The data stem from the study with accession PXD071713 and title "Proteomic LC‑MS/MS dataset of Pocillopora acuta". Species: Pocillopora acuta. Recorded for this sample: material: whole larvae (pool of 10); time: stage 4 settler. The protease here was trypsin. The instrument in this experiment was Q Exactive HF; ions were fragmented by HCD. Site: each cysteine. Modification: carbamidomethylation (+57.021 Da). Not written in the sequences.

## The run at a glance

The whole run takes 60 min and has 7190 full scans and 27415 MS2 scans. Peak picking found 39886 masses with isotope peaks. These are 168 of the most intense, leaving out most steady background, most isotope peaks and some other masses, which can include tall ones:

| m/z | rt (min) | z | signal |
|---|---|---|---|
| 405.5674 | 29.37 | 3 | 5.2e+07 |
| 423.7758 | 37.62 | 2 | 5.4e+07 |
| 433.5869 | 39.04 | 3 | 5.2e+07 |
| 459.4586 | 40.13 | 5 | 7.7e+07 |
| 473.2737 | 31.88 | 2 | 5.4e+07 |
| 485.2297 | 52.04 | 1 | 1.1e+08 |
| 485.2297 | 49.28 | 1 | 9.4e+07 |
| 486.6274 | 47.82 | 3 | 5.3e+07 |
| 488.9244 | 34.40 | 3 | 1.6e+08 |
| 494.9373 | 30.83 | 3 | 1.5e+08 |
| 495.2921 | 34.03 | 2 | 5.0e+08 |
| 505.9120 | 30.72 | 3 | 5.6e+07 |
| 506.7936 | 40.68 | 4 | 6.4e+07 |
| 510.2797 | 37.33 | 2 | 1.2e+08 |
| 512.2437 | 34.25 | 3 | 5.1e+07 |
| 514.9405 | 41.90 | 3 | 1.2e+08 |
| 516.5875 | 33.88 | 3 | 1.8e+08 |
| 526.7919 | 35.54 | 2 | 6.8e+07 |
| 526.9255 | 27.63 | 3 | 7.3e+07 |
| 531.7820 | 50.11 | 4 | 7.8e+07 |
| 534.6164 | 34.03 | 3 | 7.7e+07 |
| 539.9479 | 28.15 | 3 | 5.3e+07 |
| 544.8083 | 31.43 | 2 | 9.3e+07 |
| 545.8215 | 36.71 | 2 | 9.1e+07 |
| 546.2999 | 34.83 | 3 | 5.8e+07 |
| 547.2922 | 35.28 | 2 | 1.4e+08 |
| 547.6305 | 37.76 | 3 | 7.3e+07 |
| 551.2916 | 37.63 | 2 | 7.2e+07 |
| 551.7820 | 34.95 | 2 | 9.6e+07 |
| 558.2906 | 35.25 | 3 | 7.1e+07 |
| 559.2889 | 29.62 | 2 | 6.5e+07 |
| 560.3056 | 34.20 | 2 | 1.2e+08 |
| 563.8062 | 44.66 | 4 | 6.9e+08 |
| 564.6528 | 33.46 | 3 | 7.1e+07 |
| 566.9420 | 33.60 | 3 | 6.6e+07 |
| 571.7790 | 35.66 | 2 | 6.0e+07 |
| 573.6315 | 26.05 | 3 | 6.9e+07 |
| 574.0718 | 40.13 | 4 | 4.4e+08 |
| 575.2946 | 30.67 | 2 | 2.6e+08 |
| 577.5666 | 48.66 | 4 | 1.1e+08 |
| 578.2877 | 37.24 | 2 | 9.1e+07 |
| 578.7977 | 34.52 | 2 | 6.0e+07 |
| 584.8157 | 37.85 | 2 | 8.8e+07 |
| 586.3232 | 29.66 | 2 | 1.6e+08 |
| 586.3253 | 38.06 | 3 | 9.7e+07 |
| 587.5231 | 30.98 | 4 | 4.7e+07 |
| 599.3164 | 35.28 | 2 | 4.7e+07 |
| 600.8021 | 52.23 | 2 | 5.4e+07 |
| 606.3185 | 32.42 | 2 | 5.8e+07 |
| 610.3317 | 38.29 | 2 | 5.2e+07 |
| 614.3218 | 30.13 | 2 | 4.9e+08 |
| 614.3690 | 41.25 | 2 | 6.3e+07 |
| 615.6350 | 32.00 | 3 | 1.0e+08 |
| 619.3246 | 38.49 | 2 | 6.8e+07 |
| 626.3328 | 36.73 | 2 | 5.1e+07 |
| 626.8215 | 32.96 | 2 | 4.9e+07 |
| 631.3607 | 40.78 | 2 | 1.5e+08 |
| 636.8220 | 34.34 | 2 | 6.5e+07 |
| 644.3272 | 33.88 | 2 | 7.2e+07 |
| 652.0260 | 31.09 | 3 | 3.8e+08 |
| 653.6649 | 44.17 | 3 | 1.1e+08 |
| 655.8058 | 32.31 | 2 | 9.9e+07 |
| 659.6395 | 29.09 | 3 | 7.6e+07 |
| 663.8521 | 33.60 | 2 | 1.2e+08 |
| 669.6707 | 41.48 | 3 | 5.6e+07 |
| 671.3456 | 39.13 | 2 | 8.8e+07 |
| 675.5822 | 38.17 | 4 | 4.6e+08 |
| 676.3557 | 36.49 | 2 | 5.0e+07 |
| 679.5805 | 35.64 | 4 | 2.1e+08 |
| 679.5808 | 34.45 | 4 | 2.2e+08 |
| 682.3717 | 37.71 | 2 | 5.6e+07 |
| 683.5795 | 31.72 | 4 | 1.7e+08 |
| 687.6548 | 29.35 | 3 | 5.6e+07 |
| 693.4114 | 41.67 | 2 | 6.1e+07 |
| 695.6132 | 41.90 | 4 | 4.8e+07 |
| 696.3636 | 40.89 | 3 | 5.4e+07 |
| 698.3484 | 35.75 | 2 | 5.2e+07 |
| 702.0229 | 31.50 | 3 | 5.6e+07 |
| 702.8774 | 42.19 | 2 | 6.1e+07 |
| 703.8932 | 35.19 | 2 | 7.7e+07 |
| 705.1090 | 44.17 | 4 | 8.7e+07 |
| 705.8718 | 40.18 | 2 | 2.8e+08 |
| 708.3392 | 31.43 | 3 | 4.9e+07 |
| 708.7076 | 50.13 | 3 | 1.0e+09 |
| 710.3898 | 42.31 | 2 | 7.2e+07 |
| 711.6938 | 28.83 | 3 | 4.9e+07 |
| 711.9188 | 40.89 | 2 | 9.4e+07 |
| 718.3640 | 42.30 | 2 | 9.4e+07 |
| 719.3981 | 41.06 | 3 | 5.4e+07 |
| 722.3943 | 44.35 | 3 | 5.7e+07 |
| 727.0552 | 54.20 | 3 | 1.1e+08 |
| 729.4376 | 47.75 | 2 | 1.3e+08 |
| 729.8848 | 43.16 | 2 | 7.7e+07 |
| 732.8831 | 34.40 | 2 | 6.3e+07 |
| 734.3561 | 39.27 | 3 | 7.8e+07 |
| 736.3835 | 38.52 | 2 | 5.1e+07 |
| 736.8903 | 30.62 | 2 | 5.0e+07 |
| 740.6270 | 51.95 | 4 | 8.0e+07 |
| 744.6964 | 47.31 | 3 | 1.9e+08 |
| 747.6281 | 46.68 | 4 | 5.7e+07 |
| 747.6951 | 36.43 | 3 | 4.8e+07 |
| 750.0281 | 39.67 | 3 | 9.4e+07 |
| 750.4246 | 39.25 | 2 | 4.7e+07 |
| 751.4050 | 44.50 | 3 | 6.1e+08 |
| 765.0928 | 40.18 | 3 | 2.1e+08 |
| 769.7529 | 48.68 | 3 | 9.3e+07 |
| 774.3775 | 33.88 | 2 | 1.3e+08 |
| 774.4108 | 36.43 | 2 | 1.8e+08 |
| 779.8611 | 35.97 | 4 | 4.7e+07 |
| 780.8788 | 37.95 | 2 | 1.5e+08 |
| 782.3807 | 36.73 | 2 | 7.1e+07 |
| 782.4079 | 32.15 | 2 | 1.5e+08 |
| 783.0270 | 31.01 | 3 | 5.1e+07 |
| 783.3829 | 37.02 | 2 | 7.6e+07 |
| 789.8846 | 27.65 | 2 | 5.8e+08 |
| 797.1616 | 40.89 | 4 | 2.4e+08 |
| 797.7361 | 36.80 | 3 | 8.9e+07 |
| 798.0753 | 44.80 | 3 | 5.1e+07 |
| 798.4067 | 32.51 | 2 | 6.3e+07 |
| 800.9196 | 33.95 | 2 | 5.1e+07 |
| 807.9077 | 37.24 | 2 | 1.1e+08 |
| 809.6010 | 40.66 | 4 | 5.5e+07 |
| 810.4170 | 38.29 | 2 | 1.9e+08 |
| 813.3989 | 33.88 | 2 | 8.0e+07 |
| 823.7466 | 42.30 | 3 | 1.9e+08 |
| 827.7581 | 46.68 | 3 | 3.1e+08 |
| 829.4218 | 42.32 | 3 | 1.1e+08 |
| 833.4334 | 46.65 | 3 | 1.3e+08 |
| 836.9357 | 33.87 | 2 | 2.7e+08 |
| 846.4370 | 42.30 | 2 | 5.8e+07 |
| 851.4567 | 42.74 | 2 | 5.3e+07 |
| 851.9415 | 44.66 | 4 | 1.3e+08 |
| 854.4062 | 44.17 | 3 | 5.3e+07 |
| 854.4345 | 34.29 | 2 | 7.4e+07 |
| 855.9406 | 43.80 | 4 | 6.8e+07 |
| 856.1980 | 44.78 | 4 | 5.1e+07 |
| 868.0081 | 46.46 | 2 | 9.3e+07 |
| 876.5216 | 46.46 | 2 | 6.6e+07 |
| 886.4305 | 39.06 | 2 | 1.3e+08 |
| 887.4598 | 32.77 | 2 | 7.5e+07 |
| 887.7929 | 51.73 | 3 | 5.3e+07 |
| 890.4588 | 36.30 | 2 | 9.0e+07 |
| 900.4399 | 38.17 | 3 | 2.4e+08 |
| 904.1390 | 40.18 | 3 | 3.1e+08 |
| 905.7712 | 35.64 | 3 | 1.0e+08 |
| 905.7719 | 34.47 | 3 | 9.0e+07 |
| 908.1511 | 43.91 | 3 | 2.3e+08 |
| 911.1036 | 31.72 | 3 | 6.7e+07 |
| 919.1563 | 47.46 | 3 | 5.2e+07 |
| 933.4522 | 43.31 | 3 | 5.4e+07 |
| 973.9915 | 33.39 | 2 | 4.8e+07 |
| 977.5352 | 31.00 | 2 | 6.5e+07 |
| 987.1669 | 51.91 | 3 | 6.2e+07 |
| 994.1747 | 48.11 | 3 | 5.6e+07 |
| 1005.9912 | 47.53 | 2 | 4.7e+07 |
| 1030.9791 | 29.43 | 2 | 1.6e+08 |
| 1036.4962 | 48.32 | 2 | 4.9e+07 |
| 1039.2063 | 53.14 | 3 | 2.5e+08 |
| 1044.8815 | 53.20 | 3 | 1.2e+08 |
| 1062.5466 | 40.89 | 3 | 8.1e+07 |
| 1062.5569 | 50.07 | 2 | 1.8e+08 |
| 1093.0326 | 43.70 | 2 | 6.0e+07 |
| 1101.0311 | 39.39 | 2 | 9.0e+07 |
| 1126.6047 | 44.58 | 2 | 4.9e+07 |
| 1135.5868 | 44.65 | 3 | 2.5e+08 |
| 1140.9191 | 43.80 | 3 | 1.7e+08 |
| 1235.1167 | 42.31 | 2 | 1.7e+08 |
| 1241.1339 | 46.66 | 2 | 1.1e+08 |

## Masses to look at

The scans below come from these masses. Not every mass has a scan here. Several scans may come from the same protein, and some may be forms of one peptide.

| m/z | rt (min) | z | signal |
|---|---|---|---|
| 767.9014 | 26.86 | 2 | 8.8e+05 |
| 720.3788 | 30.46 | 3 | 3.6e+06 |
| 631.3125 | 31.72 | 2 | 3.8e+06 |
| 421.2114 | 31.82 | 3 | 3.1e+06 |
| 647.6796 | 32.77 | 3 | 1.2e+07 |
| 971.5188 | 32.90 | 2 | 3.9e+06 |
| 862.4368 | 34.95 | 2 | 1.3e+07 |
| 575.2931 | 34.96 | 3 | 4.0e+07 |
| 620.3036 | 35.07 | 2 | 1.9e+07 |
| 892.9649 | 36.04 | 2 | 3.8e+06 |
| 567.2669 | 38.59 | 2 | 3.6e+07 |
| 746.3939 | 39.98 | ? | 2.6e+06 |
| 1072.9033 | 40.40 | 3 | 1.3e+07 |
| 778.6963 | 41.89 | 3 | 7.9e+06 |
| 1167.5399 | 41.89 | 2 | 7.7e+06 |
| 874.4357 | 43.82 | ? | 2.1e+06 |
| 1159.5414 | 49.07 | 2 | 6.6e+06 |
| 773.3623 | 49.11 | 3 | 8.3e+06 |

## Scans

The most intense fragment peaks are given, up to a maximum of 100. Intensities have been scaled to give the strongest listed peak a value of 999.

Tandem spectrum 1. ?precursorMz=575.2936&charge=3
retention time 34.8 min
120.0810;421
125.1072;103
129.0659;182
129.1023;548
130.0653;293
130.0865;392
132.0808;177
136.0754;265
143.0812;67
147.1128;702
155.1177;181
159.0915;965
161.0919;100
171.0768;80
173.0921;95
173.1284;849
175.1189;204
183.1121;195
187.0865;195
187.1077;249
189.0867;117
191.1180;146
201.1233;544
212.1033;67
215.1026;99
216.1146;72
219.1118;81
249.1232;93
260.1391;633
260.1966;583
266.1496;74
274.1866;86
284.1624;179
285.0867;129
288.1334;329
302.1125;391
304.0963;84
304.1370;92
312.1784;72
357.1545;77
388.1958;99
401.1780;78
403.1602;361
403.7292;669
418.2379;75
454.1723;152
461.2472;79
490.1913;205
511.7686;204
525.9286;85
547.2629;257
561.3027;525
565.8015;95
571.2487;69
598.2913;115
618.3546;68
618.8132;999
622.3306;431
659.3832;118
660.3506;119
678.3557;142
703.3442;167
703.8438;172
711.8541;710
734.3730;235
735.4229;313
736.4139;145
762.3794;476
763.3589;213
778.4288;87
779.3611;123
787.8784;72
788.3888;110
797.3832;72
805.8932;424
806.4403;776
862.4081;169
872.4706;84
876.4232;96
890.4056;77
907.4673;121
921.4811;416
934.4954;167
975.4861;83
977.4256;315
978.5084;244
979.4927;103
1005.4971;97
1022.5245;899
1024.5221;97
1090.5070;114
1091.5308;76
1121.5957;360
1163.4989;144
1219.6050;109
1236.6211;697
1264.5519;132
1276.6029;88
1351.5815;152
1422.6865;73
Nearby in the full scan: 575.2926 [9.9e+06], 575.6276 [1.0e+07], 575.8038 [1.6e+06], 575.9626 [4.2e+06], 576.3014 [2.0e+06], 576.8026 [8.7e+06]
Peak labels: y1 +K (147.1128), y2 +I (260.1966), y5 +RNE (659.3832), y6++ +F (403.7292), y7 +D (921.4811), y7++ (461.2472), y8 +T (1022.5245), y8++ (511.7686), y9 +V (1121.5957), y9++ (561.3027), y10 +D (1236.6211), y10++ (618.8132), y11++ +W (711.8541), y12++ +T (762.3794), y13++ +S (805.8932), b2 +LS (201.1233), y1-H2O (129.1023), y1-NH3 (130.0865), y8-NH3 (1005.4971), y10-NH3 (1219.6050), y11-NH3++ (703.3442), y13-NH3++ (797.3832), b2-H2O (183.1121), b3-H2O (284.1624), a2 (173.1284), internal ST-CO (161.0919), internal ST-H2O (171.0768), internal DV-CO (187.1077), internal ST (189.0867), internal DV (215.1026), internal TW-CO (260.1391), internal TW (288.1334), internal WD (302.1125), internal TWD (403.1602), internal STWD (490.1913), internal FRNE (547.2629), imm. F (120.0810), imm. W (159.0915), y11-NH3++ 13C (703.8438)
Proposed peptides:
1. LSTWDVTDFRNEIK (prob. 99%)
From: Lipoxygenase domain-containing protein (PMEA_00015756, A0AAU9X1T8, Pocillopora meandrina)

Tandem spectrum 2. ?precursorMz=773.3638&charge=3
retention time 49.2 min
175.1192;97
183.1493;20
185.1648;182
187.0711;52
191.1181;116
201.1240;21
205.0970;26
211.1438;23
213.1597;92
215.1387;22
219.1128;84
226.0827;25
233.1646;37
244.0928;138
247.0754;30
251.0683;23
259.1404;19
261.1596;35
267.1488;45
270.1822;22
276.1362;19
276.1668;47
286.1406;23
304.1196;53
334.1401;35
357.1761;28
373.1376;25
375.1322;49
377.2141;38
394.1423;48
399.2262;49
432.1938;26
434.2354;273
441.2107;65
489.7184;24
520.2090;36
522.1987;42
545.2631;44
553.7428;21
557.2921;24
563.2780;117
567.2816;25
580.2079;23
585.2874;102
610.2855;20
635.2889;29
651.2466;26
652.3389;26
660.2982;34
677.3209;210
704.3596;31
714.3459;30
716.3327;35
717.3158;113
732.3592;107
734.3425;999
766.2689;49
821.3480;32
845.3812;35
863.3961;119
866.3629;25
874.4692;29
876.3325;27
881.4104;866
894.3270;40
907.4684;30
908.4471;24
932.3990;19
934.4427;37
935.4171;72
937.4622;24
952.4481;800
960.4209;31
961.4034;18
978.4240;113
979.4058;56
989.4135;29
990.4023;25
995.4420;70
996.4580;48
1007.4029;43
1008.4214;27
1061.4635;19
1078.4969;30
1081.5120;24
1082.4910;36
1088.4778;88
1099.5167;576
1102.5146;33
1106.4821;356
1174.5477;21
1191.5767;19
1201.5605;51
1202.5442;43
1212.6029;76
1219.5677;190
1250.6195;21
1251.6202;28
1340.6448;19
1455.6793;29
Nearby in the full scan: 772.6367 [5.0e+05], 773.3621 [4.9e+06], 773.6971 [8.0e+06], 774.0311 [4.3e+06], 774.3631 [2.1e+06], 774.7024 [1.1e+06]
Peak labels: y1 +R (175.1192), y2 +T (276.1668), y3 +T (377.2141), y4 +G (434.2354), y5 +E (563.2780), y6 +N (677.3209), y7 +G (734.3425), y8 +F (881.4104), y8++ (441.2107), y9 +A (952.4481), y10 +F (1099.5167), y11 +L (1212.6029), y13 +DQ (1455.6793), b2 +LV (213.1597), b3 +G (270.1822), b4 +E (399.2262), b6 +GE (585.2874), b7 +F (732.3592), b8 +M (863.3961), b9 +D (978.4240), b10 +Q (1106.4821), b11 +L (1219.5677), y2-NH3 (259.1404), y5-H2O (545.2631), y6-NH3 (660.2982), y7-H2O (716.3327), y7-NH3 (717.3158), y9-H2O (934.4427), y9-NH3 (935.4171), y10-H2O (1081.5120), y10-NH3 (1082.4910), b6-H2O (567.2816), b7-H2O (714.3459), b8-H2O (845.3812), b10-H2O (1088.4778), b11-H2O (1201.5605), b11-NH3 (1202.5442), a2 (185.1648), a6 (557.2921), a7 (704.3596), a11 (1191.5767), internal GE (187.0711), internal FA-CO (191.1181), internal FG (205.0970), internal FA (219.1128), internal LF-CO (233.1646), internal DQ (244.0928), internal MD (247.0754), internal LF (261.1596), internal AFG (276.1362), internal VGE (286.1406), internal GEF (334.1401), internal DQL (357.1761), internal GEGE (373.1376), internal MDQ (375.1322), internal FMD (394.1423), internal FMDQ (522.1987)
Proposed peptides:
1. LVGEGEFMDQLFAFGNEGTTR (prob. 99%)
From: Lipoxygenase domain-containing protein (PMEA_00015756, A0AAU9X1T8, Pocillopora meandrina)

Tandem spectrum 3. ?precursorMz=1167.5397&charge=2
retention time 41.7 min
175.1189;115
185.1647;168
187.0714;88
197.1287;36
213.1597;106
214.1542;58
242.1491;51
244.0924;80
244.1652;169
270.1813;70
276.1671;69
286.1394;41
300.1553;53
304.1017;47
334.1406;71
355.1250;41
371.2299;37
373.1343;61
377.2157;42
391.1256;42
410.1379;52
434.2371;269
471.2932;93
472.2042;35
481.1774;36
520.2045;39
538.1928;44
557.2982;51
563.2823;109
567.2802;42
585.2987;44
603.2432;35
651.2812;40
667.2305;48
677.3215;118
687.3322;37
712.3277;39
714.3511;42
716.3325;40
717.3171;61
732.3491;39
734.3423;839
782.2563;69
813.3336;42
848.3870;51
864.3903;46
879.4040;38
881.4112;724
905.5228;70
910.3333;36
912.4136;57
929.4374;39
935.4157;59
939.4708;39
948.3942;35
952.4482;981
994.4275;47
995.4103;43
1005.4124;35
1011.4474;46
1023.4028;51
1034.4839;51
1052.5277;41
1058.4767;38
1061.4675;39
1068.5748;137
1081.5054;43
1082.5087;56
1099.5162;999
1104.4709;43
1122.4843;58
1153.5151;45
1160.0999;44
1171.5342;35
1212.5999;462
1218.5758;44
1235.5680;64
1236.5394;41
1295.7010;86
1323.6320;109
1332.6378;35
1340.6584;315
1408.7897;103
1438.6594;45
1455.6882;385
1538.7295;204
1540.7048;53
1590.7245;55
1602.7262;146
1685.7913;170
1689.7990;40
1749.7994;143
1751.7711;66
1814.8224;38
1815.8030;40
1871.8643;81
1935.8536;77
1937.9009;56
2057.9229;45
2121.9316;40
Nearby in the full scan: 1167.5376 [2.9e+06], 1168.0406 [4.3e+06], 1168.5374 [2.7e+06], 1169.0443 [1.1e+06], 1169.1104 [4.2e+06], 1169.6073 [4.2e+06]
Against scan 2, the neutral mass is about 16.00 Da heavier. Shared peaks include that scan's y5, y6, y7, y8, y9, y10, y11 and y13. Shifted by that mass: scan 2's b8 to 879.4040, b9 to 994.4275, b10 to 1122.4843, b11 to 1235.5680.
Peak labels: y1 +R (175.1189), y2 +T (276.1671), y3 +T (377.2157), y4 +G (434.2371), y5 +E (563.2823), y6 +N (677.3215), y7 +G (734.3423), y8 +F (881.4112), y9 +A (952.4482), y10 +F (1099.5162), y11 +L (1212.5999), y12 +Q (1340.6584), y13 +D (1455.6882), y14 +M[+15.9949] (1602.7262), y15 +F (1749.7994), y17 +GE (1935.8536), y19 +GE (2121.9316), y19++ (1061.4675), b2 +LV (213.1597), b3 +G (270.1813), b7 (732.3491), b8 +M[+15.9949] (879.4040), b9 +D (994.4275), b10 +Q (1122.4843), b11 +L (1235.5680), y7-H2O (716.3325), y7-NH3 (717.3171), y8-NH3 (864.3903), y9-NH3 (935.4157), y10-H2O (1081.5054), y12-NH3 (1323.6320), y13-NH3 (1438.6594), y14-CH4SO (1538.7295), y15-CH4SO (1685.7913), y17-CH4SO (1871.8643), y19-CH4SO (2057.9229), b6-H2O (567.2802), b7-H2O (714.3511), b10-CH4SO (1058.4767), b10-H2O (1104.4709), a2 (185.1647), internal GE (187.0714), internal QL-CO (214.1542), internal QL (242.1491), internal DQ (244.0924), internal VGE (286.1394), internal GEF (334.1406), internal GEGE (373.1343), internal M[+15.9949]DQ (391.1256), internal FM[+15.9949]D (410.1379), internal GEFM[+15.9949] (481.1774), y10-H2O 13C (1082.5087)
Proposed peptides:
1. LVGEGEFM[+15.9949]DQLFAFGNEGTTR (prob. 99%)
From: Lipoxygenase domain-containing protein (PMEA_00015756, A0AAU9X1T8, Pocillopora meandrina)

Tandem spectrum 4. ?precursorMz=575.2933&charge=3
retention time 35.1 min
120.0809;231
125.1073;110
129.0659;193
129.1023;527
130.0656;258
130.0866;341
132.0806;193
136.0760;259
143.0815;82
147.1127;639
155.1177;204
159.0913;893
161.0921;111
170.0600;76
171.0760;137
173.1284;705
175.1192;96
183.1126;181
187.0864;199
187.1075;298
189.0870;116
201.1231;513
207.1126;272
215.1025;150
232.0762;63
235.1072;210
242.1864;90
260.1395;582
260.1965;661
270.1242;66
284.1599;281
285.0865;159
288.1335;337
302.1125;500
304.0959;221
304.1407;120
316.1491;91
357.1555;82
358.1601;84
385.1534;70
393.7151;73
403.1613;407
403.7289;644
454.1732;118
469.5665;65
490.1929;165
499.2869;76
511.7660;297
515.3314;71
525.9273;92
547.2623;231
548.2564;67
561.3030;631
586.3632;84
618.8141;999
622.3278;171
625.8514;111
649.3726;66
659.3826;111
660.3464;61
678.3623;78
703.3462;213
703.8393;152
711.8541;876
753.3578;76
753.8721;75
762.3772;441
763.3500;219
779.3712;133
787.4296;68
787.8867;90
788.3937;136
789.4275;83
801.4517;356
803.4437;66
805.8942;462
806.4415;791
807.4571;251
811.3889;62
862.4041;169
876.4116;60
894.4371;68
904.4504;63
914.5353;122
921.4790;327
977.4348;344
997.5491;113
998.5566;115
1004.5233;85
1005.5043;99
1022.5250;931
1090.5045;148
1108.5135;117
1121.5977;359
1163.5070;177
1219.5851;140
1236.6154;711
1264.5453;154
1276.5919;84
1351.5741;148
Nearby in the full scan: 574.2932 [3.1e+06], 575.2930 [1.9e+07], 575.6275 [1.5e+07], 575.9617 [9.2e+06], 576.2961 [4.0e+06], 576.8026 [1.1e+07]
The same precursor as scan 1 and at about the same time. Recurring here: scan 1's y8++, y9, y9++, y10, y10++, y11++, y12++ and y13++.
Peak labels: y1 +K (147.1127), y2 +I (260.1965), y5 +RNE (659.3826), y6++ +F (403.7289), y7 +D (921.4790), y8 +T (1022.5250), y8++ (511.7660), y9 +V (1121.5977), y9++ (561.3030), y10 +D (1236.6154), y10++ (618.8141), y11++ +W (711.8541), y12++ +T (762.3772), y13++ +S (805.8942), b2 +LS (201.1231), y1-H2O (129.1023), y1-NH3 (130.0866), y2-H2O (242.1864), y6-NH3 (789.4275), y7-NH3 (904.4504), y8-H2O (1004.5233), y8-NH3 (1005.5043), y10-NH3 (1219.5851), y11-NH3++ (703.3462), b2-H2O (183.1126), b3-H2O (284.1599), a2 (173.1284), internal ST-CO (161.0921), internal ST-H2O (171.0760), internal DV-CO (187.1075), internal ST (189.0870), internal DV (215.1025), internal TW-CO (260.1395), internal TW-H2O (270.1242), internal TW (288.1335), internal WD (302.1125), internal DVT (316.1491), internal TWD-H2O (385.1534), internal TWD (403.1613), internal STWD (490.1929), internal FRNE (547.2623), imm. F (120.0809), imm. W (159.0913)
Proposed peptides:
1. LSTWDVTDFRNEIK (prob. 99%)
From: Lipoxygenase domain-containing protein (PMEA_00015756, A0AAU9X1T8, Pocillopora meandrina)

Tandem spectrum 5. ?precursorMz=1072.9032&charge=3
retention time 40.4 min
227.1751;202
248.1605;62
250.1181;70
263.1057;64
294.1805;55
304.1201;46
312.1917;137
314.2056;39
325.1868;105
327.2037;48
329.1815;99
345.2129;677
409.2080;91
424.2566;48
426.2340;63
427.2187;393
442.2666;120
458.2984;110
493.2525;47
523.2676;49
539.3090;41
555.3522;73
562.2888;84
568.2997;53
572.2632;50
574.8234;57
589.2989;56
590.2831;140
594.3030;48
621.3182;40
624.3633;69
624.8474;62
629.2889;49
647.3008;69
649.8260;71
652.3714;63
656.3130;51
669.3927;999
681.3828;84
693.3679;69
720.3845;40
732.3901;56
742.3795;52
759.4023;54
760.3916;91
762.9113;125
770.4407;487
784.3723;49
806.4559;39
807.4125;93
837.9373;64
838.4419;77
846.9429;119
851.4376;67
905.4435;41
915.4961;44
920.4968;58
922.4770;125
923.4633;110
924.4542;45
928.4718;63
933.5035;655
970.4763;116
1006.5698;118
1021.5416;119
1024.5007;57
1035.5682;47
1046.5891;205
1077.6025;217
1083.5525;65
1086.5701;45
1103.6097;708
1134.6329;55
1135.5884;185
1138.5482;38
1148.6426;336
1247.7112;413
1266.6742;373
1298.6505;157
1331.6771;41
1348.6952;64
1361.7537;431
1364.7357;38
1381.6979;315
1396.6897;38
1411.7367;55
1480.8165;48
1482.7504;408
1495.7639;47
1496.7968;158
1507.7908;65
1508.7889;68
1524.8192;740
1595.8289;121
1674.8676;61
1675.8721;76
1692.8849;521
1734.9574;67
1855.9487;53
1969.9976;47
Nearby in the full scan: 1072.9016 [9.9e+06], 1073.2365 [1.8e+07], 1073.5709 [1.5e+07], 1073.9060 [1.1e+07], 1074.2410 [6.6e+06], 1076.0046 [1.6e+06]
Peak labels: y2 +TK (248.1605), y3 +P (345.2129), y4 +L (458.2984), y6 +PN (669.3927), y7 +T (770.4407), y8 +Y (933.5035), y9 +L (1046.5891), y10 +G (1103.6097), y11 +Y (1266.6742), y12 +D (1381.6979), y13 +T (1482.7504), y14 +L (1595.8289), y15 +P (1692.8849), y15++ (846.9429), y16 +Y (1855.9487), y16++ (928.4718), y17 +N (1969.9976), y24++ (1331.6771), y27++ +SQL (1495.7639), b2 +II (227.1751), b3 +S (314.2056), b4 +Q (442.2666), b5 +L (555.3522), b9 (1006.5698), b10 +A (1077.6025), b10++ (539.3090), b11 +A (1148.6426), b11++ (574.8234), b12 +V (1247.7112), b12++ (624.3633), b13 +N (1361.7537), b13++ (681.3828), b14 +Y (1524.8192), b14++ (762.9113), b16 +PL (1734.9574), y3-H2O (327.2037), y6-NH3 (652.3714), y8-H2O (915.4961), y15-H2O (1674.8676), y15-NH3 (1675.8721), y15-H2O++ (837.9373), y15-NH3++ (838.4419), b4-H2O (424.2566), b14-NH3 (1507.7908), internal PLT-H2O (294.1805), internal PLT (312.1917), internal PNL (325.1868), internal ISQ (329.1815), internal TPNL (426.2340), internal PLTD (427.2187), internal PLTDY (590.2831), internal PLTDYG (647.3008), b14-NH3 13C (1508.7889)
Proposed peptides:
1. IISQLSVQHAAVNYPLTDYGLYTPNLPTK (prob. 99%)
From: Lipoxygenase domain-containing protein (PMEA_00015756, A0AAU9X1T8, Pocillopora meandrina)

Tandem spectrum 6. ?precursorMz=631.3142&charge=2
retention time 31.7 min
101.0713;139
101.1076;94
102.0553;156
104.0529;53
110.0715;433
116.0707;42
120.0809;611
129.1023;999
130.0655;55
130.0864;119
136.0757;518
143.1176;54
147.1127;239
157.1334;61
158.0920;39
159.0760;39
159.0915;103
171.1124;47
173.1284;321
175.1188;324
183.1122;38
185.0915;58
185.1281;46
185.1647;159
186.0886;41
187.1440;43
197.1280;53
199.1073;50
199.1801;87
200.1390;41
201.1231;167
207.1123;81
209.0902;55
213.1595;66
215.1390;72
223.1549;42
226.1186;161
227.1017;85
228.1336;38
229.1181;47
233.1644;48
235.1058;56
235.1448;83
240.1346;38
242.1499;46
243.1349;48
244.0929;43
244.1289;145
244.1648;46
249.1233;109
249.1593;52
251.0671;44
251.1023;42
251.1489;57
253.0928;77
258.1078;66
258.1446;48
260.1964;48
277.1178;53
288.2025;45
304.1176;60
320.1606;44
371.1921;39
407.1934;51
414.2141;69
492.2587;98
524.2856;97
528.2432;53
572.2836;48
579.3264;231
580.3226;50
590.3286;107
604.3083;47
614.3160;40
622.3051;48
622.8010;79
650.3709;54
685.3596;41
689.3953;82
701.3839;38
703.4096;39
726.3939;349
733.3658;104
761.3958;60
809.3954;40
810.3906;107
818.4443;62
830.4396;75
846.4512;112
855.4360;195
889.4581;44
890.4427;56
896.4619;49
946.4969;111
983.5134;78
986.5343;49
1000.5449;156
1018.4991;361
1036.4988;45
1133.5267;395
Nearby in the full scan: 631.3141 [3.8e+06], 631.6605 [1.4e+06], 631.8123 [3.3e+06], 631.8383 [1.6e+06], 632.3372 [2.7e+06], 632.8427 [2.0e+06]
Peak labels: y1 +R (175.1188), y2 +L (288.2025), y5 +GSF (579.3264), y6 +F (726.3939), y7 +E (855.4360), y8 +Y (1018.4991), y9 +D (1133.5267), b2 +KD (244.1289), b3 +Y (407.1934), y1-NH3 (158.0920), b2-H2O (226.1186), b2-NH3 (227.1017), a1 (101.1076), prec-H2O++ (622.3051), prec-NH3++ (622.8010), imm. E (102.0553), imm. F (120.0809), imm. Y (136.0757)
Proposed peptides:
1. KDYEFGSFLR (prob. 99%)
From: Lipoxygenase domain-containing protein (PMEA_00015756, A0AAU9X1T8, Pocillopora meandrina)

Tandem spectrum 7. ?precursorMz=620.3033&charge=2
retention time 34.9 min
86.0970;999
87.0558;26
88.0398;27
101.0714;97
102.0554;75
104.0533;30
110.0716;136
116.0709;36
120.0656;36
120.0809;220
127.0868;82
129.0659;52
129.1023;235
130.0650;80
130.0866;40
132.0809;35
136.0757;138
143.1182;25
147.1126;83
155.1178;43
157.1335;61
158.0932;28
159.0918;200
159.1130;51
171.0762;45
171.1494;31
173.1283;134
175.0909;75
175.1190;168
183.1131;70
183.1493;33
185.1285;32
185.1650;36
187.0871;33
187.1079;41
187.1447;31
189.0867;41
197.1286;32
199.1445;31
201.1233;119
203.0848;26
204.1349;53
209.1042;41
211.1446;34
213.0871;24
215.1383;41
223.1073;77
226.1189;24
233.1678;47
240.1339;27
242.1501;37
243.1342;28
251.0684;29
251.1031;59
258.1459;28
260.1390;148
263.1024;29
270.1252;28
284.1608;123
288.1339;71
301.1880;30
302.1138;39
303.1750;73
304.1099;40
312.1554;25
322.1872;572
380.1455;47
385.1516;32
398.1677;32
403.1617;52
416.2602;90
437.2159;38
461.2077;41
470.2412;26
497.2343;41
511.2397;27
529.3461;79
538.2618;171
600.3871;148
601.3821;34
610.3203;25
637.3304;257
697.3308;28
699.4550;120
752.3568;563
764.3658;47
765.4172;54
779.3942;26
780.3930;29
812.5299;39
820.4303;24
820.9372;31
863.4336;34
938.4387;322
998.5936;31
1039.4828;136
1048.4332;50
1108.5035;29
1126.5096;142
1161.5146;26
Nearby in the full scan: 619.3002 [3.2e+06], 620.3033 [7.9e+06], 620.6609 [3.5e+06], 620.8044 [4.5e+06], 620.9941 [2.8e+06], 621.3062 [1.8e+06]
Compared with scan 4, this peptide measures about 484.27 Da lighter. Recurring here: that scan's b2. Moved by the same mass: that scan's y5 to 175.1190 (y1 here), y7 to 437.2159 (y3 here), y8 to 538.2618 (y4 here), y9 to 637.3304 (y5 here), y10 to 752.3568 (y6 here).
Peak labels: y1 +R (175.1190), y2 +F (322.1872), y3 +D (437.2159), y4 +T (538.2618), y5 +V (637.3304), y6 +D (752.3568), y7 +W (938.4387), y8 +T (1039.4828), y9 +S (1126.5096), b2 +LS (201.1233), y1-NH3 (158.0932), y7-NH3++ (461.2077), y8-H2O++ (511.2397), y9-H2O (1108.5035), b2-H2O (183.1131), b3-H2O (284.1608), b4-H2O (470.2412), a2 (173.1283), internal ST-H2O (171.0762), internal ST (189.0867), internal TW-CO (260.1390), internal DF (263.1024), internal TW-H2O (270.1252), internal TW (288.1339), internal WD (302.1138), internal TWD-H2O (385.1516), internal TWD (403.1617), imm. L/I (86.0970), imm. D (88.0398), imm. F (120.0809), imm. W (159.0918)
Proposed peptides:
1. LSTWDVTDFR (prob. 99%)
From: Lipoxygenase domain-containing protein (PMEA_00015756, A0AAU9X1T8, Pocillopora meandrina)

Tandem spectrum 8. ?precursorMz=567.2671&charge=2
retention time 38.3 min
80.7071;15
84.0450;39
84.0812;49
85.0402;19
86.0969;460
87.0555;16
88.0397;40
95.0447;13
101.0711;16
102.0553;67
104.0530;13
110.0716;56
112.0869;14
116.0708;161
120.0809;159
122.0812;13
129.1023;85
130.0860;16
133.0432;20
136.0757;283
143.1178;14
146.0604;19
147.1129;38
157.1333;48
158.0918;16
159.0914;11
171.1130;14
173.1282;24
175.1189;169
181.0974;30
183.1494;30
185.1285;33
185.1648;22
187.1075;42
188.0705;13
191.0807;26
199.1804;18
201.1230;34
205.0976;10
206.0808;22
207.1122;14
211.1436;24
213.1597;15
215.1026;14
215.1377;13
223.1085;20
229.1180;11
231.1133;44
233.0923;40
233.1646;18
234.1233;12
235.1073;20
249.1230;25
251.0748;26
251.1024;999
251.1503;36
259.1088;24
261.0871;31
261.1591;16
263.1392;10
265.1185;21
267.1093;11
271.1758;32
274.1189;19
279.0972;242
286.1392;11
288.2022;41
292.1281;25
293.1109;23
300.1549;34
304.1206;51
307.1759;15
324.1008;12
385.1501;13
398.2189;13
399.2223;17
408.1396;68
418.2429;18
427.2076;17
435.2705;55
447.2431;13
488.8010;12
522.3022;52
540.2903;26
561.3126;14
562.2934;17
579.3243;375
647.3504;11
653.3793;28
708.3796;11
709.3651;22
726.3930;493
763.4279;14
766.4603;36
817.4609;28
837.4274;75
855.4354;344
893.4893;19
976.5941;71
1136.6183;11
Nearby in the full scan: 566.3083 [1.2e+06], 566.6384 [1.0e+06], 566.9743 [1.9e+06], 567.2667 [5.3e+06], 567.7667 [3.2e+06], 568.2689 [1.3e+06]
Against scan 6, this peptide measures about 128.09 Da lighter. Shared peaks include that scan's y1, y2, y5, y6 and y7. Moved by the same mass: scan 6's b3 to 279.0972 (b2 here).
Peak labels: y1 +R (175.1189), y2 +L (288.2022), y3 +F (435.2705), y4 +S (522.3022), y5 +G (579.3243), y6 +F (726.3930), y7 +E (855.4354), b2 +DY (279.0972), b3 +E (408.1396), y1-NH3 (158.0918), y2-NH3 (271.1758), y3-NH3 (418.2429), y5-H2O (561.3126), y5-NH3 (562.2934), y6-H2O (708.3796), y6-NH3 (709.3651), y7-H2O (837.4274), b2-H2O (261.0871), a1 (88.0397), a2 (251.1024), internal FG (205.0976), internal SF-CO (207.1122), internal FL-CO (233.1646), internal SF (235.1073), internal FL (261.1591), internal YE-CO (265.1185), internal FGS-H2O (274.1189), internal FGS (292.1281), internal YE (293.1109), imm. E-H2O (84.0450), imm. L/I (86.0969), imm. E (102.0553), imm. R-NH3 (112.0869), imm. F (120.0809), imm. Y (136.0757)
Proposed peptides:
1. DYEFGSFLR (prob. 99%)
From: Lipoxygenase domain-containing protein (PMEA_00015756, A0AAU9X1T8, Pocillopora meandrina)

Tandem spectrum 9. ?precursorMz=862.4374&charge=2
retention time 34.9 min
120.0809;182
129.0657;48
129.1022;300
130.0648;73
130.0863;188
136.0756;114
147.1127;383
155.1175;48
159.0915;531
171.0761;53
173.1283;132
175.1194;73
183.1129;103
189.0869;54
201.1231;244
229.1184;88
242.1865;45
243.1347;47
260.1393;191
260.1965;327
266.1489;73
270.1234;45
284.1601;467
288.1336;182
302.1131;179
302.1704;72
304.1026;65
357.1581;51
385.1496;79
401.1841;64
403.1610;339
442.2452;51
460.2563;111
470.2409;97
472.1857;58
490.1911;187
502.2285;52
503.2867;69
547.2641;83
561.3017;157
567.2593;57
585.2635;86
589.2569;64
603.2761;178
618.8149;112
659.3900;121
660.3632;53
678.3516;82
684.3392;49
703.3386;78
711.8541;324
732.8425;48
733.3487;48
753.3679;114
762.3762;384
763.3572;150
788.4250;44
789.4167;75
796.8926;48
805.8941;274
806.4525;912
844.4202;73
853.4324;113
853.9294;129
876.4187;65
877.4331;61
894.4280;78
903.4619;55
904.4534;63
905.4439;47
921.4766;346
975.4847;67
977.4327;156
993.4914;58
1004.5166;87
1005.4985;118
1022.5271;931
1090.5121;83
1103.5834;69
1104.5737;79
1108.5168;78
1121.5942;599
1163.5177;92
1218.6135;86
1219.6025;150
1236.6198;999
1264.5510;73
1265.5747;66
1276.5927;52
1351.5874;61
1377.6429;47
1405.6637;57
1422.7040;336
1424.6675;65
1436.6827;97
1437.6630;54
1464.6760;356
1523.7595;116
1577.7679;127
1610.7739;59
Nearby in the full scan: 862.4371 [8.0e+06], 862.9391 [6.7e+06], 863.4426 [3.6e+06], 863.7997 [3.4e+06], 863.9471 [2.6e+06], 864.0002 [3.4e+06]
Same neutral mass as scan 1, in a different charge state and at about the same time. Recurring here: that scan's y8, y9, y9++, y10, y10++, y11++, y12++ and y13++.
Peak labels: y1 +K (147.1127), y2 +I (260.1965), y4 +NE (503.2867), y5 +R (659.3900), y6 +F (806.4525), y7 +D (921.4766), y8 +T (1022.5271), y9 +V (1121.5942), y9++ (561.3017), y10 +D (1236.6198), y10++ (618.8149), y11 +W (1422.7040), y11++ (711.8541), y12 +T (1523.7595), y12++ (762.3762), y13 +S (1610.7739), y13++ (805.8941), b2 +LS (201.1231), b3 +T (302.1704), b5 +WD (603.2761), b12 (1464.6760), b12++ (732.8425), b13 +I (1577.7679), y1-H2O (129.1022), y1-NH3 (130.0863), y2-H2O (242.1865), y6-NH3 (789.4167), y7-H2O (903.4619), y7-NH3 (904.4534), y8-H2O (1004.5166), y8-NH3 (1005.4985), y9-H2O (1103.5834), y9-NH3 (1104.5737), y10-H2O (1218.6135), y10-NH3 (1219.6025), y11-NH3 (1405.6637), y11-NH3++ (703.3386), y12-H2O++ (753.3679), y13-H2O++ (796.8926), b2-H2O (183.1129), b3-H2O (284.1601), b4-H2O (470.2409), b5-H2O (585.2635), b6-H2O (684.3392), a2 (173.1283), a12 (1436.6827), prec-H2O++ (853.4324), prec-NH3++ (853.9294), internal ST-H2O (171.0761), internal ST (189.0869), internal EI (243.1347), internal TW-CO (260.1393), internal TW-H2O (270.1234), internal TW (288.1336), internal WD (302.1131), internal TWD-H2O (385.1496), internal WDV (401.1841), internal TWD (403.1610), internal STWD (490.1911), internal TWDV (502.2285), internal FRNE (547.2641), imm. F (120.0809), imm. W (159.0915), b12++ 13C (733.3487)
Proposed peptides:
1. LSTWDVTDFRNEIK (prob. 99%)
From: Lipoxygenase domain-containing protein (PMEA_00015756, A0AAU9X1T8, Pocillopora meandrina)

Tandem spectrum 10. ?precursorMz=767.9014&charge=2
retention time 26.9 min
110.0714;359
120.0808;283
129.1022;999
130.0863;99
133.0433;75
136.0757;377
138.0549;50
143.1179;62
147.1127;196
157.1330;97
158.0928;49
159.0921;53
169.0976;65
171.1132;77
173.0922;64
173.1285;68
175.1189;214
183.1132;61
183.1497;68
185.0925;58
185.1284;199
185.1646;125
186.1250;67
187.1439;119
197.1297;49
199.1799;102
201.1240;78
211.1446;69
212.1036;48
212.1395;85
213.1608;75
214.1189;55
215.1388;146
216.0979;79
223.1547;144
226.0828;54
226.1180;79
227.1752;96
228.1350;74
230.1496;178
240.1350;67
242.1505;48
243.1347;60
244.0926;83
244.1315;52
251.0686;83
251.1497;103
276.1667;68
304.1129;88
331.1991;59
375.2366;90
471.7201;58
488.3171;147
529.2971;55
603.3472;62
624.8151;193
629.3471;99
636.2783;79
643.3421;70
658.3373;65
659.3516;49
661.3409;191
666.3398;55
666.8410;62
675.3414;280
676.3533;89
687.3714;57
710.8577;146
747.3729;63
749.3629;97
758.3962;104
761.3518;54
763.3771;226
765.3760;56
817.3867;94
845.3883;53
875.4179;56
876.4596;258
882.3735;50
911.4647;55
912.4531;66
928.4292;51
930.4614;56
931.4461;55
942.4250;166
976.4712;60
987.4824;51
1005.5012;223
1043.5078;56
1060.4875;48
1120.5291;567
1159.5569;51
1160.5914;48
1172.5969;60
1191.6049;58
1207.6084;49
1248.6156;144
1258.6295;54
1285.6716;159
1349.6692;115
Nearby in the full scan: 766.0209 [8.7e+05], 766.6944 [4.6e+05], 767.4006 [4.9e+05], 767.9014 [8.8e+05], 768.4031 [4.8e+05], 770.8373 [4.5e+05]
Peak labels: y1 +R (175.1189), y2 +T (276.1667), y3 +V (375.2366), y4 +I (488.3171), y5 +D (603.3472), y6 +C (763.3771), y7 +L (876.4596), y8 +E (1005.5012), y9 +D (1120.5291), y10 +K (1248.6156), y10++ (624.8151), y11 +T (1349.6692), y11++ (675.3414), y12++ +A (710.8577), b2 +IA (185.1284), b5 +TKD (529.2971), b6 +E (658.3373), b8 +LC (931.4461), b10 +DI (1159.5569), b11 +V (1258.6295), y1-NH3 (158.0928), y8-H2O (987.4824), y11-H2O++ (666.3398), a2 (157.1330), prec-H2O++ (758.3962), imm. C(cam) (133.0433), y11-H2O++ 13C (666.8410)
Proposed peptides:
1. IATKDELCDIVTR at M+1 (prob. 99%)
From: Lipoxygenase domain-containing protein (PMEA_00015756, A0AAU9X1T8, Pocillopora meandrina)

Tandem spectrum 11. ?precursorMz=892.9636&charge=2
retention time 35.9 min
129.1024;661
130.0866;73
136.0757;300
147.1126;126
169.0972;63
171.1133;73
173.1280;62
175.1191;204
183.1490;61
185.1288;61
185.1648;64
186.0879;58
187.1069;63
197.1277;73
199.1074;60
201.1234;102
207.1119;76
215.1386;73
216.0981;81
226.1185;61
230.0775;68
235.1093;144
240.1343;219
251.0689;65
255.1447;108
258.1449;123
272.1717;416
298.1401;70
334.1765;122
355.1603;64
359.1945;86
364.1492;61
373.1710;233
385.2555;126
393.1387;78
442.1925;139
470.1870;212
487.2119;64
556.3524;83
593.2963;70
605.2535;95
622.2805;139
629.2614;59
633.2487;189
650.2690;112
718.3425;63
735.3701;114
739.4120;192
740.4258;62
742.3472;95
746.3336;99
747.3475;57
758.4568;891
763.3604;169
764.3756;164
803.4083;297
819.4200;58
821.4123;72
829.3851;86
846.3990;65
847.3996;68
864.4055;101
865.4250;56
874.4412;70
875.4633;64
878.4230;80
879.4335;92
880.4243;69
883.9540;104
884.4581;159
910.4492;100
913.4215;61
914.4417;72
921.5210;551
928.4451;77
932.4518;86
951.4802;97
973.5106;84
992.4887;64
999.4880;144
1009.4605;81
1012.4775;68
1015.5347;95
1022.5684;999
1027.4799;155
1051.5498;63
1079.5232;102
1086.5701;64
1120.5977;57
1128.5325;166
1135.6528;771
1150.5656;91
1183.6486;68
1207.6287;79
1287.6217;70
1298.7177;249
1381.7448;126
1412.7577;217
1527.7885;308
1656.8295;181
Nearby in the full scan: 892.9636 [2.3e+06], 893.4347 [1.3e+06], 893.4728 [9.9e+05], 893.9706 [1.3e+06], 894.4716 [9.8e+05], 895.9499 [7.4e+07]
Peak labels: y1 +R (175.1191), y2 +P (272.1717), y3 +I (385.2555), y6 +PYL (758.4568), y7 +Y (921.5210), y8 +T (1022.5684), y9 +L (1135.6528), y10 +Y (1298.7177), y11 +N (1412.7577), y12 +D (1527.7885), y13 +E (1656.8295), b2 +KE (258.1449), b3 +D (373.1710), b4 +N (487.2119), b6 +YL (763.3604), b7 +T (864.4055), b8 +Y (1027.4799), y2-NH3 (255.1447), b2-H2O (240.1343), b3-H2O (355.1603), b4-NH3 (470.1870), b5-NH3 (633.2487), b6-NH3 (746.3336), b7-H2O (846.3990), b8-H2O (1009.4605), a6 (735.3701), prec-H2O++ (883.9540), prec-NH3++ (884.4581), internal LT-H2O (197.1277), internal LT (215.1386), internal DN (230.0775), internal DNY (393.1387), imm. Y (136.0757), b7-H2O 13C (847.3996)
Proposed peptides:
1. KEDNYLTYPYLIPR (prob. 99%)
From: Lipoxygenase domain-containing protein (PMEA_00015756, A0AAU9X1T8, Pocillopora meandrina)

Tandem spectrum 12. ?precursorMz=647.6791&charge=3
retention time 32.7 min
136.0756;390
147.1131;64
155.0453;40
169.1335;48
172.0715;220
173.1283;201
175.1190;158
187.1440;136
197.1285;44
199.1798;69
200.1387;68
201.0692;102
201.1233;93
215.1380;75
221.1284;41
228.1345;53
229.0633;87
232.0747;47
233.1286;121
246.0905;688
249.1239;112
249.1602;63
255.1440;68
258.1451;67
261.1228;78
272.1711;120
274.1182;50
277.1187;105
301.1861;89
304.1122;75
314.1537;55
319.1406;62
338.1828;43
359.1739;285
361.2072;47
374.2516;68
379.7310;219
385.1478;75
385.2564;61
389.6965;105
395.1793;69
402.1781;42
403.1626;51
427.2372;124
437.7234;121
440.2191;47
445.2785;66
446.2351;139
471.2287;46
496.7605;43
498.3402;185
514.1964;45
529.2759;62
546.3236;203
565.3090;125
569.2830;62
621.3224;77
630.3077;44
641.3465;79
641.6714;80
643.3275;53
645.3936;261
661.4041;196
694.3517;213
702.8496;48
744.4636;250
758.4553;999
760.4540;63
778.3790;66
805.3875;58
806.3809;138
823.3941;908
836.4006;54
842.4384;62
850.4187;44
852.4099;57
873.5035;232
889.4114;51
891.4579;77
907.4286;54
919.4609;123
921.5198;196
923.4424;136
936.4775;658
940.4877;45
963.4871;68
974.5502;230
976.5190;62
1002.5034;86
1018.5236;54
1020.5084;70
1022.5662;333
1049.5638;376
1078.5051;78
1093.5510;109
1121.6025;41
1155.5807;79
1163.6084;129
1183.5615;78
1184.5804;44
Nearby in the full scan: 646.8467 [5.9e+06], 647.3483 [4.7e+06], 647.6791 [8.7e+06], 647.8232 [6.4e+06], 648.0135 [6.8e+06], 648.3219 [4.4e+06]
Compared with scan 11, the neutral mass is about 156.10 Da heavier. The peaks in common include that scan's y1, y2, y3, y6, y7 and y8. Moved by the same mass: scan 11's b3 to 529.2759 (b4 here), b6 to 919.4609 (b7 here), b7 to 1020.5084 (b8 here), b8 to 1183.5615 (b9 here).
Peak labels: y1 +R (175.1190), y2 +P (272.1711), y3 +I (385.2564), y4 +L (498.3402), y5 +Y (661.4041), y6 +P (758.4553), y6++ (379.7310), y7 +Y (921.5198), y8 +T (1022.5662), b4 (529.2759), b6 +NY (806.3809), b7 +L (919.4609), b8 +T (1020.5084), b9 +Y (1183.5615), y2-NH3 (255.1440), y10-NH3++ (641.3465), b6-NH3++ (395.1793), b8-H2O (1002.5034), a6 (778.3790), a9 (1155.5807), prec-H2O+++ (641.6714), imm. Y (136.0756)
Proposed peptides:
1. RKEDNYLTYPYLIPR (prob. 99%)
From: Lipoxygenase domain-containing protein (PMEA_00015756, A0AAU9X1T8, Pocillopora meandrina)

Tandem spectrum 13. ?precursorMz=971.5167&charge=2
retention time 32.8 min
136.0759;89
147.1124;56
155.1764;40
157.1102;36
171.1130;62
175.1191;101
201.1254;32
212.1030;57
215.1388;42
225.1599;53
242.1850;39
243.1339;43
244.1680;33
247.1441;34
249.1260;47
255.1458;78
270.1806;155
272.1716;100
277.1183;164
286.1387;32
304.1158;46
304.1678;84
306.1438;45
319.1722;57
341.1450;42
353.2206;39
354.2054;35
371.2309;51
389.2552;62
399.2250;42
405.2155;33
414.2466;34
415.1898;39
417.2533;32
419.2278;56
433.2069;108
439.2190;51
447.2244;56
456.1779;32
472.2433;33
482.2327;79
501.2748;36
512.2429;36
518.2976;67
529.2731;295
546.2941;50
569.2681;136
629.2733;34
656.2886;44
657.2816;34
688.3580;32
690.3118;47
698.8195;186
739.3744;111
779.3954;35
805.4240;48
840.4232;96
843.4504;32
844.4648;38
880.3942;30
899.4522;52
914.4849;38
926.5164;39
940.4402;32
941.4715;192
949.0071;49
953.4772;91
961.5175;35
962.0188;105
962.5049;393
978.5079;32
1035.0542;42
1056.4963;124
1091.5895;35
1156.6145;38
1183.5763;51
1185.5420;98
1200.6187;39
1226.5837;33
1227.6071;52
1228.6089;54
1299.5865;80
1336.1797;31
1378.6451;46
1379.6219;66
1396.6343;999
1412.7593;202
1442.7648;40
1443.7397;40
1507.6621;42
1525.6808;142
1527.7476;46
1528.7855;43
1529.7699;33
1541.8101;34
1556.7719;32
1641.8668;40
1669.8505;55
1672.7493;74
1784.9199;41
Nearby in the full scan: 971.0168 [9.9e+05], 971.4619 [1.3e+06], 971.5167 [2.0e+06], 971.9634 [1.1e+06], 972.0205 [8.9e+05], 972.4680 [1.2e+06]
Peak labels: y1 +R (175.1191), y2 +P (272.1716), y11 (1412.7593), y14 +KED (1784.9199), b3 +RKE (414.2466), b4 +D (529.2731), b9 (1183.5763), b12 +PYL (1556.7719), b13 +I (1669.8505), y1-H2O (157.1102), y2-NH3 (255.1458), b4-NH3 (512.2429), a4 (501.2748), a12 (1528.7855), a13 (1641.8668), prec-H2O++ (962.0188), prec-NH3++ (962.5049), imm. Y (136.0759)
Proposed peptides:
1. RKEDNYLTYPYLIPR at M+1 (prob. 99%)
From: Lipoxygenase domain-containing protein (PMEA_00015756, A0AAU9X1T8, Pocillopora meandrina)

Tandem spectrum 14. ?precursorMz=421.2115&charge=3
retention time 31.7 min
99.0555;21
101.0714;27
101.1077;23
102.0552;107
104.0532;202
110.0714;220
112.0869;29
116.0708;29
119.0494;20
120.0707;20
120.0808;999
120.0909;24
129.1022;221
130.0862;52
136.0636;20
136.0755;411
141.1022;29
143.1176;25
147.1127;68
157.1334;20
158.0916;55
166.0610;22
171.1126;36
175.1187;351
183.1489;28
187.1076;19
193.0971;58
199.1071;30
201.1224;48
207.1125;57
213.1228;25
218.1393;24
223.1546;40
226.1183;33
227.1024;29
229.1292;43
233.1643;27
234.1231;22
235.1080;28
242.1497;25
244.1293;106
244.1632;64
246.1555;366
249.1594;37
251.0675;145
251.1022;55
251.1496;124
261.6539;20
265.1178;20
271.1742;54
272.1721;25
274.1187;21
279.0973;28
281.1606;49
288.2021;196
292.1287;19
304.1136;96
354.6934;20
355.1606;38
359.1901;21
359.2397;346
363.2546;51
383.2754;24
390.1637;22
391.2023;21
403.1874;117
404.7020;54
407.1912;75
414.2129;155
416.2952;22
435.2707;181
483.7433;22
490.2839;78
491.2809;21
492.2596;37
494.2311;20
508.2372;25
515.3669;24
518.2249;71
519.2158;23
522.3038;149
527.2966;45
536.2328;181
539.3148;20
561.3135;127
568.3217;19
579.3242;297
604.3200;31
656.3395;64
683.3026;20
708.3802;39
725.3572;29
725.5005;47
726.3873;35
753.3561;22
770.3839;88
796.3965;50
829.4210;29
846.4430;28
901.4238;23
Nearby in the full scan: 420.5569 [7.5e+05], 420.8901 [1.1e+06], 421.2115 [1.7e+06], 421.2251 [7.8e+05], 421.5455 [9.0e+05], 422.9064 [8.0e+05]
Same neutral mass as scan 6, in a different charge state and at about the same time. Recurring here: scan 6's b2, b3, y1, y2, y5 and y6.
Peak labels: y1 +R (175.1187), y2 +L (288.2021), y3 +F (435.2707), y3++ (218.1393), y4 +S (522.3038), y4++ (261.6539), y5 +G (579.3242), y6 +F (726.3873), b2 +KD (244.1293), b3 +Y (407.1912), b4 +E (536.2328), b5 +F (683.3026), y1-NH3 (158.0916), y2-NH3 (271.1742), y5-H2O (561.3135), y5-H2O++ (281.1606), y6-H2O (708.3802), y6-H2O++ (354.6934), b2-H2O (226.1183), b2-NH3 (227.1024), b3-NH3 (390.1637), b4-H2O (518.2249), a1 (101.1077), a4 (508.2372), internal SF-CO (207.1125), internal SF (235.1080), internal DY-CO (251.1022), internal FGS-H2O (274.1187), internal DY (279.0973), internal FGS (292.1287), imm. E (102.0552), imm. R-NH3 (112.0869), imm. F (120.0808), imm. Y (136.0755)
Proposed peptides:
1. KDYEFGSFLR (prob. 99%)
From: Lipoxygenase domain-containing protein (PMEA_00015756, A0AAU9X1T8, Pocillopora meandrina)
Likely also present: YLHLENMLAR [z=3] - y2 (246.1555), y3 (359.2397), b3 (414.2129), b4 (527.2966), y5 (604.3200), b5 (656.3395), b6 (770.3839), y7 (846.4430), b7 (901.4238)

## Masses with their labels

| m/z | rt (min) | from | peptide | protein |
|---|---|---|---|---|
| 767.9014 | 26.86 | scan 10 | IATKDELCDIVTR at M+1 | Lipoxygenase domain-containing protein (A0AAU9X1T8) |
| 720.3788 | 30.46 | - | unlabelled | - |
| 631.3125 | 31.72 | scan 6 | KDYEFGSFLR | Lipoxygenase domain-containing protein (A0AAU9X1T8) |
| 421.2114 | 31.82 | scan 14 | KDYEFGSFLR | Lipoxygenase domain-containing protein (A0AAU9X1T8) |
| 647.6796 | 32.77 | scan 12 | RKEDNYLTYPYLIPR | Lipoxygenase domain-containing protein (A0AAU9X1T8) |
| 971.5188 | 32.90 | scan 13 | RKEDNYLTYPYLIPR at M+1 | Lipoxygenase domain-containing protein (A0AAU9X1T8) |
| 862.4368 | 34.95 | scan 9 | LSTWDVTDFRNEIK | Lipoxygenase domain-containing protein (A0AAU9X1T8) |
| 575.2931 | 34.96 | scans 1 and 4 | LSTWDVTDFRNEIK | Lipoxygenase domain-containing protein (A0AAU9X1T8) |
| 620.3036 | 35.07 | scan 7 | LSTWDVTDFR | Lipoxygenase domain-containing protein (A0AAU9X1T8) |
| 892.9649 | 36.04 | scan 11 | KEDNYLTYPYLIPR | Lipoxygenase domain-containing protein (A0AAU9X1T8) |
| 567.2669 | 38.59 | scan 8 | DYEFGSFLR | Lipoxygenase domain-containing protein (A0AAU9X1T8) |
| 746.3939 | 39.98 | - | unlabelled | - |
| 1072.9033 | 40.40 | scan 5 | IISQLSVQHAAVNYPLTDYGLYTPNLPTK | Lipoxygenase domain-containing protein (A0AAU9X1T8) |
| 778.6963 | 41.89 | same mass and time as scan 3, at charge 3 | LVGEGEFM[+15.9949]DQLFAFGNEGTTR | Lipoxygenase domain-containing protein (A0AAU9X1T8) |
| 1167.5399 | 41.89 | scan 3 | LVGEGEFM[+15.9949]DQLFAFGNEGTTR | Lipoxygenase domain-containing protein (A0AAU9X1T8) |
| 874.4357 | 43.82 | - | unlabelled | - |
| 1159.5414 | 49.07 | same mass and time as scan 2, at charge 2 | LVGEGEFMDQLFAFGNEGTTR | Lipoxygenase domain-containing protein (A0AAU9X1T8) |
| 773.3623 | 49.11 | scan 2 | LVGEGEFMDQLFAFGNEGTTR | Lipoxygenase domain-containing protein (A0AAU9X1T8) |

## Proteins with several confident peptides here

- Scans 1, 2, 3, 4, 5, 6, 7, 8, 9, 10, 11, 12, 13 and 14: 9 peptides of Lipoxygenase domain-containing protein (PMEA_00015756, A0AAU9X1T8, Pocillopora meandrina). These scans cover residues 329-349, 357-370, 416-425, 447-488 and 567-581 of its 589 residues.